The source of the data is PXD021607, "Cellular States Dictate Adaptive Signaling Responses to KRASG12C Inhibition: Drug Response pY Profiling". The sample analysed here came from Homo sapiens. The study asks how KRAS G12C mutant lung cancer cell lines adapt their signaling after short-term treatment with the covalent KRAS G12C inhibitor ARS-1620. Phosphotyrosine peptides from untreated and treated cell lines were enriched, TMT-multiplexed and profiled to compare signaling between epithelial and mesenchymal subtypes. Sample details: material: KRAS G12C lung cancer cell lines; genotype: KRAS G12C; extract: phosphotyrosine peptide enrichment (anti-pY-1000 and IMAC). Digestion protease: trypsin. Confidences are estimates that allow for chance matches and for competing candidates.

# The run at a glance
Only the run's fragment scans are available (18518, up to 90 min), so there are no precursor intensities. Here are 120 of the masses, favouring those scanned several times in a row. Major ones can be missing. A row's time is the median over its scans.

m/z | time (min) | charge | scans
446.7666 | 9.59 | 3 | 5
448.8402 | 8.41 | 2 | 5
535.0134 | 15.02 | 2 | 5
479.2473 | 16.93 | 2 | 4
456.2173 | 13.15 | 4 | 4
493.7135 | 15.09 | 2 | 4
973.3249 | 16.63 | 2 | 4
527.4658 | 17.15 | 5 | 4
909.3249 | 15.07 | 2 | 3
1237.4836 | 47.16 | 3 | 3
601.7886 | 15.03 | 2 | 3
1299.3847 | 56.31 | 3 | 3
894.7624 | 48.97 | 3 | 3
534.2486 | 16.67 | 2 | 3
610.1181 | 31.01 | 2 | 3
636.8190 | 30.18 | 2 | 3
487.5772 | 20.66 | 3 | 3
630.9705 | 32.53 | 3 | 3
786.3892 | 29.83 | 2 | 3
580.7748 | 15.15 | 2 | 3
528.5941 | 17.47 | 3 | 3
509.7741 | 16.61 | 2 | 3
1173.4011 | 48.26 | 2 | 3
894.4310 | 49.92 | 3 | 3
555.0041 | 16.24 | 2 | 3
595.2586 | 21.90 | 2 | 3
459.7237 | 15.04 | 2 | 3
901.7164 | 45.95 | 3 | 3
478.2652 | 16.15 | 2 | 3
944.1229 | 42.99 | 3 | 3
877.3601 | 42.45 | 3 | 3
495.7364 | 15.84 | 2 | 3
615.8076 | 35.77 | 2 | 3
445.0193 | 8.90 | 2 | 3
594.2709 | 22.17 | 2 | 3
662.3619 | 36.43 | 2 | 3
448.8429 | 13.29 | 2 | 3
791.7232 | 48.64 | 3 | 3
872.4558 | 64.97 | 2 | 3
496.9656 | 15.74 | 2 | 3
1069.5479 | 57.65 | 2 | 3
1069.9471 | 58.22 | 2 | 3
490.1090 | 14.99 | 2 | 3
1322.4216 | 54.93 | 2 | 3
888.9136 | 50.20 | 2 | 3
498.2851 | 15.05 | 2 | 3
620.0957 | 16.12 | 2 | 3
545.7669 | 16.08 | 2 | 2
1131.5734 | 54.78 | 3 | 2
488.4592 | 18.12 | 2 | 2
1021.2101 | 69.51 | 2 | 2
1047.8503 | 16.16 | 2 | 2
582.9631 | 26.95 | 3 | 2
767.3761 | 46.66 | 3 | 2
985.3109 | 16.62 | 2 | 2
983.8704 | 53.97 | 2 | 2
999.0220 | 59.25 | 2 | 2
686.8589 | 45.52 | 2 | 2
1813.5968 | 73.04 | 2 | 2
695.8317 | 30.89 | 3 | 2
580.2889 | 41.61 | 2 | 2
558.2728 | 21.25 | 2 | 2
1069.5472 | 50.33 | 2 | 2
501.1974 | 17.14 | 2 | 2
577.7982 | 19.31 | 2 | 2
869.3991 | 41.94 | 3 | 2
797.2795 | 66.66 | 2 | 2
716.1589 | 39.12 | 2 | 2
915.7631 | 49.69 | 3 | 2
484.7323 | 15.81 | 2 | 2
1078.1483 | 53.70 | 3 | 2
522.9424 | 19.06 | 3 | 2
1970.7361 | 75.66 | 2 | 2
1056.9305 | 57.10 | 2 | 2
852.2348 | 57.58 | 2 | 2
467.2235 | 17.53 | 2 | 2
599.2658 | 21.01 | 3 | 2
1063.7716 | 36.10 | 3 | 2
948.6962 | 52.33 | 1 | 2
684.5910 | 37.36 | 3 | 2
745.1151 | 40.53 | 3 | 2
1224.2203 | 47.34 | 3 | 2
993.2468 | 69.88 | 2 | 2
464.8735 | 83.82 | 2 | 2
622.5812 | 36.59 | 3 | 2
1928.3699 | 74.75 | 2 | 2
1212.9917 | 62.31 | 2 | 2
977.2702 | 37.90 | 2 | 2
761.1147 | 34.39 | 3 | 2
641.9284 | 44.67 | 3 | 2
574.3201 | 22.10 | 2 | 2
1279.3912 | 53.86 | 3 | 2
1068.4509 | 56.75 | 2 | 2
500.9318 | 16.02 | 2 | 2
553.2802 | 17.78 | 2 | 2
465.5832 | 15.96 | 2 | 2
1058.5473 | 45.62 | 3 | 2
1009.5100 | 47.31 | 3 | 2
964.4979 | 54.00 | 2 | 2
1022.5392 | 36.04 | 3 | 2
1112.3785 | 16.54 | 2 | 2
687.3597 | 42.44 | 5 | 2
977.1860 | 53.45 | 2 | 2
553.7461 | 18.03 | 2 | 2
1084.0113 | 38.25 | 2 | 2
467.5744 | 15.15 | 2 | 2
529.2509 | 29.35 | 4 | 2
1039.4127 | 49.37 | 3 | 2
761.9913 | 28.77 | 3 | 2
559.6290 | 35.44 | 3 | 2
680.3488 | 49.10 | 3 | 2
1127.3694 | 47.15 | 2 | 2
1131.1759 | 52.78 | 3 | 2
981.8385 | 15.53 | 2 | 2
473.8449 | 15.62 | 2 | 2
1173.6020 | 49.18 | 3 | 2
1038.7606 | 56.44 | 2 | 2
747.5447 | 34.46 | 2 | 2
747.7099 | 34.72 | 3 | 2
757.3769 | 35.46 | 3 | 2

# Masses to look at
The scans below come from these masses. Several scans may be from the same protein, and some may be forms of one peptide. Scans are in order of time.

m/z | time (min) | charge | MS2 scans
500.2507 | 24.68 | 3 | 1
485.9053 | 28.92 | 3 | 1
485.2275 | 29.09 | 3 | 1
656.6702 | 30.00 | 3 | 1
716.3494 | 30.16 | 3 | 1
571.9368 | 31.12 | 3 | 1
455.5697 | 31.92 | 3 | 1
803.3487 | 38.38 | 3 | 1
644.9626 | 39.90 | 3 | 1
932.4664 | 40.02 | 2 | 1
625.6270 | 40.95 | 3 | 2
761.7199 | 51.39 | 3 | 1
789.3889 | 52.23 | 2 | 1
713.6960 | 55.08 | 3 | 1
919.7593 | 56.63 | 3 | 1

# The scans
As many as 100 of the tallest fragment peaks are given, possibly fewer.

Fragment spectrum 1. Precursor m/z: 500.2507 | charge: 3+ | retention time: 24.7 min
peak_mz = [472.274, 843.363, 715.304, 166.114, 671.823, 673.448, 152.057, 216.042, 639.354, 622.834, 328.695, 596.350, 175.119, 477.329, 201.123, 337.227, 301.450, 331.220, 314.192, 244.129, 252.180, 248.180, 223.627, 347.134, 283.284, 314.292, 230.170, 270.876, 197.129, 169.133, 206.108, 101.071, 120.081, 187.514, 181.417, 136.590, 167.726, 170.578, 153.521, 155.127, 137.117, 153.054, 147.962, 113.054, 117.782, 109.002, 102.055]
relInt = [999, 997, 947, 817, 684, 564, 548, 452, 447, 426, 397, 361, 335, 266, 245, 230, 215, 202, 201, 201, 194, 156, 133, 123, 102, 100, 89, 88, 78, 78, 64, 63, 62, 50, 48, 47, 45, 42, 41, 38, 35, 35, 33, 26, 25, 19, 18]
Explained peaks:
175.12	y1 +R
331.22	y2 +R
166.11	y2(2+)
223.63	y3(2+) +D
328.70	y5(2+) +PL
472.27	b4
715.30	b5 +Y[Phospho]
843.36	b6 +Q
314.19	y2-NH3
639.35	y5-NH3
101.07	imm Q
216.04	imm Y(ph)
230.17	tag ion
Leading candidate: [TMT6plex]-GAGGY[Phospho]QPLDRR
Probability correct: 0.98
Source protein: Pecanex-like protein 3 (PCNX3, Q9H6A9)

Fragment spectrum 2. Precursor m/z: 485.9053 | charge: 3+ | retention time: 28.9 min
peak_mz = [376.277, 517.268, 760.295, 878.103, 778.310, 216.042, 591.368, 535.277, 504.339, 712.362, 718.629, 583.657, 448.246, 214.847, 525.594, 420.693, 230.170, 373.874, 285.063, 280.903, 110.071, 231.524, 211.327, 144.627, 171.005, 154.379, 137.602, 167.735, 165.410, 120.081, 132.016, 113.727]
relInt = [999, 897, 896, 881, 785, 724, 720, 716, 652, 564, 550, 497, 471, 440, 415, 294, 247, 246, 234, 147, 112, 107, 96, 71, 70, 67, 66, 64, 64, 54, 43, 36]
Explained peaks:
376.28	y1 +K[TMT6plex]
504.34	y2 +Q
591.37	y3 +S
448.25	b2 +[TMT6plex]-SM
535.28	b3 +S
778.31	b4 +Y[Phospho]
517.27	b3-H2O
760.30	b4-H2O
216.04	imm Y(ph)
230.17	tag ion
Leading candidate: [TMT6plex]-SMSY[Phospho]SSQK[TMT6plex]
Probability correct: 0.85
Source protein: Palmitoyltransferase ZDHHC5 (ZDHHC5, Q9C0B5)

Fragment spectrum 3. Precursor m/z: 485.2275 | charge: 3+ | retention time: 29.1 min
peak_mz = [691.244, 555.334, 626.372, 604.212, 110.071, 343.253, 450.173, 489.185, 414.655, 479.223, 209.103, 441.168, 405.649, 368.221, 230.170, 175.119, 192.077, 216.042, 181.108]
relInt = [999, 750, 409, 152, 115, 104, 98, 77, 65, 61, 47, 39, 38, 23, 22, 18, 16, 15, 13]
Explained peaks:
175.12	y1 +R
489.19	y3 +Y[Phospho]A
604.21	y4 +D
691.24	y5 +S
414.66	y6(2+) +H
450.17	y7(2+) +A
343.25	b1 +[TMT6plex]-L
555.33	b3 +PD
626.37	b4 +A
405.65	y6-H2O(2+)
441.17	y7-H2O(2+)
479.22	p-H2O(3+)
181.11	int(AH-CO)
209.10	int(AH)
110.07	imm H
216.04	imm Y(ph)
230.17	tag ion
Leading candidate: [TMT6plex]-LPDAHSDY[Phospho]AR
Probability correct: 0.99
Source protein: RNA-binding protein 14 (RBM14, Q96PK6)

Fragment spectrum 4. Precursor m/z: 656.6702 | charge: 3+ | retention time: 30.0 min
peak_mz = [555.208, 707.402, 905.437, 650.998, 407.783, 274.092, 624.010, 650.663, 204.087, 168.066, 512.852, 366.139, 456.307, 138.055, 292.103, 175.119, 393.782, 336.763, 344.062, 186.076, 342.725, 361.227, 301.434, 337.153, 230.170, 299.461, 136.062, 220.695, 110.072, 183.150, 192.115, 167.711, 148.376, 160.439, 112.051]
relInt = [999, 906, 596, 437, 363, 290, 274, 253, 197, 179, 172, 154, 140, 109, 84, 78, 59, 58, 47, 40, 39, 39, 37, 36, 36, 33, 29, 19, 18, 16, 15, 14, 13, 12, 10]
Explained peaks:
175.12	y1 +R
555.21	y3 +HY[Phospho]
407.78	b3(2+) +[TMT6plex]-K[TMT6plex]IN
456.31	b4(2+) +P
512.85	b5(2+) +I
707.40	b8(2+) +C[Carbamidomethyl]ND
624.01	p-H3PO4(3+)
650.66	p-H2O(3+)
651.00	p-NH3(3+)
110.07	imm H
230.17	tag ion
Leading candidate: [TMT6plex]-K[TMT6plex]INPIC[Carbamidomethyl]NDHY[Phospho]R
Probability correct: 0.90
Source protein: Lymphokine-activated killer T-cell-originated protein kinase (PBK, Q96KB5)

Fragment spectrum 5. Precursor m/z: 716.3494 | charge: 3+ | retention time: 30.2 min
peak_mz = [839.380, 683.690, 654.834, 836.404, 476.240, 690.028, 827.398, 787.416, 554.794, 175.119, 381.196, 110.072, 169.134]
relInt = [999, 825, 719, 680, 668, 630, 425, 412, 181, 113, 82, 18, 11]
Explained peaks:
175.12	y1 +R
839.38	y6
836.40	y13(2+)
476.24	b2 +[TMT6plex]-MD
381.20	b4(2+) +ER
554.79	b7(2+) +PIH
654.83	b9(2+) +AE
827.40	y13-H2O(2+)
683.69	p-H3PO4(3+)
110.07	imm H
Leading candidate: [TMT6plex]-MDERPIHAEPQY[Phospho]PVR
Probability correct: 0.90
Source protein: Cadherin-2 (CDH2, P19022)

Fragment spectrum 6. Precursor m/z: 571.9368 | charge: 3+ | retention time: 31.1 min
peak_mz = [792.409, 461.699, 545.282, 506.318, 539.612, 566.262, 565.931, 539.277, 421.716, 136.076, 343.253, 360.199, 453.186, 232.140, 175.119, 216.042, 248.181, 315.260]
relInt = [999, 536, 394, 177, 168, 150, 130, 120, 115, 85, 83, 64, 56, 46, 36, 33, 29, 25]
Explained peaks:
175.12	y1 +R
232.14	y2 +G
360.20	y3 +Q
461.70	y6(2+) +YY[Phospho]R
343.25	b1 +[TMT6plex]-I
506.32	b2 +Y
792.41	b5 +NGD
453.19	y6-NH3(2+)
315.26	a1
539.28	p-H3PO4(3+)
565.93	p-H2O(3+)
566.26	p-NH3(3+)
136.08	imm Y
216.04	imm Y(ph)
539.61	p-H3PO4(3+) M+1
Leading candidate: [TMT6plex]-IYNGDYY[Phospho]RQGR
Probability correct: 0.55
Other candidates: [TMT6plex]-IYNGDY[Phospho]YRQGR - 0.45
Too few site-determining ions to place the modification firmly.
Source protein: Tyrosine-protein kinase receptor UFO (AXL, P30530)

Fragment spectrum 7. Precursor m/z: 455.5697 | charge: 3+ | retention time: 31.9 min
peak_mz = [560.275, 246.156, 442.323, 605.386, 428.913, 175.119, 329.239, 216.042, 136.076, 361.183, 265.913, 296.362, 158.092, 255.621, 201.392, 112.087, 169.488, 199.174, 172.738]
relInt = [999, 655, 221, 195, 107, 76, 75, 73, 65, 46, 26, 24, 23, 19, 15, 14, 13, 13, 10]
Explained peaks:
175.12	y1 +R
246.16	y2 +A
361.18	y3 +D
329.24	b1 +[TMT6plex]-V
442.32	b2 +L
605.39	b3 +Y
560.28	b6(2+) +Y[Phospho]RD
158.09	y1-NH3
112.09	imm R-NH3
136.08	imm Y
216.04	imm Y(ph)
Leading candidate: [TMT6plex]-VLYY[Phospho]RDAR
Probability correct: 0.85
Other candidates: [TMT6plex]-VLY[Phospho]YRDAR - 0.10
Too few site-determining ions to place the modification firmly.
Source protein: Proteasome subunit beta type-4 (PSMB4, P28070)

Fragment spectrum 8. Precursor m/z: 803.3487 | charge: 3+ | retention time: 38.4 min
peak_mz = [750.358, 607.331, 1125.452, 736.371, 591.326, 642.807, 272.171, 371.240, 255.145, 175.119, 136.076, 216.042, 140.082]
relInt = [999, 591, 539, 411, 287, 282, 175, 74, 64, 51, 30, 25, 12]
Explained peaks:
175.12	y1 +R
272.17	y2 +P
371.24	y3 +V
591.33	y5 +GY
607.33	b3 +[TMT6plex]-YVD
736.37	b4 +E
642.81	b8(2+)
255.15	y2-NH3
136.08	imm Y
216.04	imm Y(ph)
Leading candidate: [TMT6plex]-YVDEYRNDY[Phospho]C[Carbamidomethyl]EGYVPR with an M+1 precursor
Probability correct: 0.90
Source protein: Dual specificity protein kinase CLK4 (CLK4, Q9HAZ1)

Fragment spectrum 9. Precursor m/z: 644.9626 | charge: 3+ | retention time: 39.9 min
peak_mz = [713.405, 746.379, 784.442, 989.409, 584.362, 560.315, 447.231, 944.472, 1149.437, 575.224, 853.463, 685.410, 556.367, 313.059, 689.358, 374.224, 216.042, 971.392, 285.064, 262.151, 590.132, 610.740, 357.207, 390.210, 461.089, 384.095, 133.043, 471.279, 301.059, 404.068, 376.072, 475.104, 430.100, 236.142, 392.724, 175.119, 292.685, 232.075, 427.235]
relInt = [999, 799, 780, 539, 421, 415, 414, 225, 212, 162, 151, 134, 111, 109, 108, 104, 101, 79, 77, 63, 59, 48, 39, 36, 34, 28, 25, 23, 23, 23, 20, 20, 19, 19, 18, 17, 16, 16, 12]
Explained peaks:
175.12	y1 +R
262.15	y2 +S
390.21	y3 +Q
447.23	y4 +G
560.32	y5 +L
689.36	y6 +E
746.38	y7 +G
989.41	y8 +Y[Phospho]
1149.44	y9 +C[Carbamidomethyl]
575.22	y9(2+)
610.74	y10(2+) +A
374.22	b2 +[TMT6plex]-SG
471.28	b3 +P
584.36	b4 +L
713.41	b5 +E
784.44	b6 +A
944.47	b7 +C[Carbamidomethyl]
971.39	y8-H2O
556.37	a4
685.41	a5
232.08	int(AC[Carbamidomethyl])
301.06	int(Y[Phospho]G)
376.07	int(C[Carbamidomethyl]Y[Phospho]-CO)
404.07	int(C[Carbamidomethyl]Y[Phospho])
430.10	int(Y[Phospho]GE)
461.09	int(C[Carbamidomethyl]Y[Phospho]G)
475.10	int(AC[Carbamidomethyl]Y[Phospho])
590.13	int(C[Carbamidomethyl]Y[Phospho]GE)
133.04	imm C(cam)
216.04	imm Y(ph)
Leading candidate: [TMT6plex]-SGPLEAC[Carbamidomethyl]Y[Phospho]GELGQSR
Probability correct: 0.99
Source protein: Myotubularin-related protein 10 (MTMR10, Q9NXD2)

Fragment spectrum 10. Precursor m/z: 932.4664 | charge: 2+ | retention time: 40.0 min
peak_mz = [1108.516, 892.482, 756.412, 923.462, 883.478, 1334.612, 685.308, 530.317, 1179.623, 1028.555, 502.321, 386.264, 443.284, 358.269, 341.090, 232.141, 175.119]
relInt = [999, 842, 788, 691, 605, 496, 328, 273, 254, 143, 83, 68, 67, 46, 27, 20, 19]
Explained peaks:
175.12	y1 +R
232.14	y2 +G
685.31	y5 +PY[Phospho]L
1108.52	y10
1334.61	y12 +PE
386.26	b2 +[TMT6plex]-GV
443.28	b3 +G
530.32	b4 +S
756.41	b6 +PE
1179.62	b11
892.48	b8-H2O
358.27	a2
502.32	a4
883.48	p-H3PO4(2+)
923.46	p-H2O(2+)
341.09	int(PY[Phospho])
Leading candidate: [TMT6plex]-GVGSPEPGPTAPY[Phospho]LGR
Probability correct: 0.90
Source protein: Palmitoyltransferase ZDHHC5 (ZDHHC5, Q9C0B5)

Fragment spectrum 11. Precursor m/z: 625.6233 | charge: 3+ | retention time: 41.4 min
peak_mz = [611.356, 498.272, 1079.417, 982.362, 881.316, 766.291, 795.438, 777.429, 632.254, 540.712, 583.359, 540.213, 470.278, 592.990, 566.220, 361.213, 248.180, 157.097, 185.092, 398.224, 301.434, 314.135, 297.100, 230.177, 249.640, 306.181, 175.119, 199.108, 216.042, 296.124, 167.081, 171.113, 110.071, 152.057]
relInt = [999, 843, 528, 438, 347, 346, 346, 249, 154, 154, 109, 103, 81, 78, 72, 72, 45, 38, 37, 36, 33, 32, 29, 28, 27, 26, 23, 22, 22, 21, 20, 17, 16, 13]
Explained peaks:
175.12	y1 +R
766.29	y5
881.32	y6 +D
982.36	y7 +T
1079.42	y8 +P
540.21	y8(2+)
632.25	y10(2+) +PS
361.21	b1 +[TMT6plex]-M
498.27	b2 +H
249.64	b2(2+)
611.36	b3 +L
306.18	b3(2+)
795.44	b5 +PS
398.22	b5(2+)
777.43	b5-H2O
470.28	a2
583.36	a3
157.10	int(PS-CO)
167.08	int(PS-H2O)
171.11	int(PT-CO)
185.09	int(PS)
199.11	int(PT)
296.12	int(PTD-H2O)
314.14	int(PTD)
110.07	imm H
216.04	imm Y(ph)
540.71	y8(2+) M+1
Leading candidate: [TMT6plex]-MHLPSPTDSNFY[Phospho]R with an M+1 precursor
Probability correct: 0.95
Source protein: Epidermal growth factor receptor (EGFR, P00533)

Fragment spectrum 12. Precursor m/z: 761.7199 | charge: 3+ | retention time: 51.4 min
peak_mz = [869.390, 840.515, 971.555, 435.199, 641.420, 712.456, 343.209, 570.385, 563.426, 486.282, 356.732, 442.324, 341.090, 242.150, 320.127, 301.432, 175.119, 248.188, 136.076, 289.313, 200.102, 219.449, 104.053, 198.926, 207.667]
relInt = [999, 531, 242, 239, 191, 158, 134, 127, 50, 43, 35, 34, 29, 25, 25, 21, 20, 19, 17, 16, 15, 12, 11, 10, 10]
Explained peaks:
175.12	y1 +R
343.21	y3 +PA
869.39	y7
435.20	y7(2+)
442.32	b2 +[TMT6plex]-LV
570.39	b3 +Q
641.42	b4 +A
712.46	b5 +A
840.52	b6 +Q
971.56	b7 +M
200.10	int(QA)
242.15	int(LQ)
341.09	int(PY[Phospho])
104.05	imm M
136.08	imm Y
Leading candidate: [TMT6plex]-LVQAAQMLQSDPY[Phospho]SVPAR
Probability correct: 0.95
Source protein: Vinculin (VCL, P18206)

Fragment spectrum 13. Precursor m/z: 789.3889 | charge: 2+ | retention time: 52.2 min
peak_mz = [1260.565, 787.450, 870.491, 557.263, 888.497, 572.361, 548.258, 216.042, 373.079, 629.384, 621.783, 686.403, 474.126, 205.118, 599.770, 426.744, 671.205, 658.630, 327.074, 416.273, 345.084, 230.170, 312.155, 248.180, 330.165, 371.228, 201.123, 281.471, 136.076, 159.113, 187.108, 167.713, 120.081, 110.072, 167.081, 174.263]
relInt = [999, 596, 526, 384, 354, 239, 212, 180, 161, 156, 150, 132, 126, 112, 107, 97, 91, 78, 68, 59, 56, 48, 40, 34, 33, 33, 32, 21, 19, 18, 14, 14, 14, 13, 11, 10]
Explained peaks:
205.12	y2 +SV
416.27	b2 +[TMT6plex]-VS
572.36	b4 +GV
629.38	b5 +G
686.40	b6 +G
787.45	b7 +T
888.50	b8 +T
1260.57	b10 +Y[Phospho]E
187.11	y2-H2O
870.49	b8-H2O
201.12	int(IS)
312.16	int(EIS-H2O)
327.07	int(TY[Phospho]-H2O)
330.17	int(EIS)
345.08	int(TY[Phospho])
373.08	int(Y[Phospho]E)
474.13	int(TY[Phospho]E)
136.08	imm Y
216.04	imm Y(ph)
230.17	tag ion
Leading candidate: [TMT6plex]-VSGVGGTTY[Phospho]EISV
Probability correct: 0.99
Source protein: Palmitoyltransferase ZDHHC5 (ZDHHC5, Q9C0B5) (or a close relative)

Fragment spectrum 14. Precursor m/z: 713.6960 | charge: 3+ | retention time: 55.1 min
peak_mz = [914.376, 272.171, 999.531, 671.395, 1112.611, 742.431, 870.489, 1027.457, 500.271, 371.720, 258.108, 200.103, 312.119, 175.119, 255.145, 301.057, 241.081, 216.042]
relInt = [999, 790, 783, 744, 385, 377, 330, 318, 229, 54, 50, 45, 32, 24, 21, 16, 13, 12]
Explained peaks:
175.12	y1 +R
272.17	y2 +P
914.38	y7
1027.46	y8 +L
671.40	b4
742.43	b5 +A
870.49	b6 +Q
999.53	b7 +E
1112.61	b8 +L
255.15	y2-NH3
200.10	int(QA)
258.11	int(QE)
301.06	int(GY[Phospho])
216.04	imm Y(ph)
Leading candidate: [TMT6plex]-LQAEAQELLGY[Phospho]QVDPR
Probability correct: 0.99
Source protein: Large ribosomal subunit protein mL64 (GADD45GIP1, Q8TAE8)

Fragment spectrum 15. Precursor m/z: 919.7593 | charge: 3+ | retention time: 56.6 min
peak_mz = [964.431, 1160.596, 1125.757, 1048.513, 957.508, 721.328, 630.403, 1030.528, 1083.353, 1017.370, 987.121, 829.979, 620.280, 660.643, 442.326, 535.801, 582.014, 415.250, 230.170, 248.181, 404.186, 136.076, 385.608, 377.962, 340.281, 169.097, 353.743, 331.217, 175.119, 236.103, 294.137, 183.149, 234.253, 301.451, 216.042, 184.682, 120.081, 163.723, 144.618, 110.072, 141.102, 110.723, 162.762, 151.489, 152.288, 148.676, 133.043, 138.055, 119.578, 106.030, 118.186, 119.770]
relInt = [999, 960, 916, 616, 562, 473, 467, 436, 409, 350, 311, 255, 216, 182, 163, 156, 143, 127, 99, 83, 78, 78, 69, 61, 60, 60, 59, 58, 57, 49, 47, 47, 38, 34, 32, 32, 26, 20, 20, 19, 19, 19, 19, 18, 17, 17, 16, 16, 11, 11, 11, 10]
Explained peaks:
175.12	y1 +R
620.28	y5
721.33	y6 +T
964.43	y8 +GW
442.33	b2 +[TMT6plex]-LV
630.40	b4 +TS
1160.60	b8
133.04	imm C(cam)
136.08	imm Y
216.04	imm Y(ph)
230.17	tag ion
Leading candidate: [TMT6plex]-LVTSPC[Carbamidomethyl]C[Carbamidomethyl]IVTSTY[Phospho]GWTANMER with an M+2 precursor
Probability correct: 0.60
Other candidates: [TMT6plex]-LVTSPC[Carbamidomethyl]C[Carbamidomethyl]IVT[Phospho]STYGWTANMER with an M+2 precursor - 0.10; [TMT6plex]-LVTSPC[Carbamidomethyl]C[Carbamidomethyl]IVTS[Phospho]TYGWTANMER with an M+2 precursor - 0.10; [TMT6plex]-LVTSPC[Carbamidomethyl]C[Carbamidomethyl]IVTST[Phospho]YGWTANMER with an M+2 precursor - 0.10
Too few site-determining ions to place the modification firmly.
Source protein: Heat shock protein HSP 90-alpha (HSP90AA1, P07900)

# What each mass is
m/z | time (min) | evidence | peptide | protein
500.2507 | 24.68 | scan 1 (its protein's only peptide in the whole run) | [TMT6plex]-GAGGY[Phospho]QPLDRR | PCNX3 (rests on one peptide)
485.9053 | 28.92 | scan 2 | [TMT6plex]-SMSY[Phospho]SSQK[TMT6plex] | ZDHHC5
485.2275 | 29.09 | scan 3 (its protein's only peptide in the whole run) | [TMT6plex]-LPDAHSDY[Phospho]AR | RBM14 (rests on one peptide)
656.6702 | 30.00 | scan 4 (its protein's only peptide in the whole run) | [TMT6plex]-K[TMT6plex]INPIC[Carbamidomethyl]NDHY[Phospho]R | PBK (rests on one peptide)
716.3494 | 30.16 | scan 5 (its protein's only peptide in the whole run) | [TMT6plex]-MDERPIHAEPQY[Phospho]PVR | CDH2 (rests on one peptide)
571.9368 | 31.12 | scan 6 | [TMT6plex]-IYNGDYY[Phospho]RQGR (site uncertain) | AXL
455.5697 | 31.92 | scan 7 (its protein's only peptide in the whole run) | [TMT6plex]-VLYY[Phospho]RDAR (site uncertain) | PSMB4 (rests on one peptide)
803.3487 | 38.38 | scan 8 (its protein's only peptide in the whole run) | [TMT6plex]-YVDEYRNDY[Phospho]C[Carbamidomethyl]EGYVPR with an M+1 precursor | CLK4 (rests on one peptide)
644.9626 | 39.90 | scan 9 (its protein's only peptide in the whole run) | [TMT6plex]-SGPLEAC[Carbamidomethyl]Y[Phospho]GELGQSR | MTMR10 (rests on one peptide)
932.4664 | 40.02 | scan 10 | [TMT6plex]-GVGSPEPGPTAPY[Phospho]LGR | ZDHHC5
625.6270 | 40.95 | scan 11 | [TMT6plex]-MHLPSPTDSNFY[Phospho]R with an M+1 precursor | EGFR
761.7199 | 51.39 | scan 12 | [TMT6plex]-LVQAAQMLQSDPY[Phospho]SVPAR | VCL
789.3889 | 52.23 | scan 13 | [TMT6plex]-VSGVGGTTY[Phospho]EISV | ZDHHC5 (or a close relative)
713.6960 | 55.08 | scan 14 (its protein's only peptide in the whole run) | [TMT6plex]-LQAEAQELLGY[Phospho]QVDPR | GADD45GIP1 (rests on one peptide)
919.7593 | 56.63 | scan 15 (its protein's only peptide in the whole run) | [TMT6plex]-LVTSPC[Carbamidomethyl]C[Carbamidomethyl]IVTSTY[Phospho]GWTANMER with an M+2 precursor (site uncertain) | HSP90AA1 (rests on one peptide)

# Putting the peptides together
- Scans 2, 10 and 13: 3 peptides of Palmitoyltransferase ZDHHC5 (ZDHHC5, Q9C0B5). These scans cover residues 618-641 and 703-715 of its 715 residues. 1 of the peptides could also come from a close relative.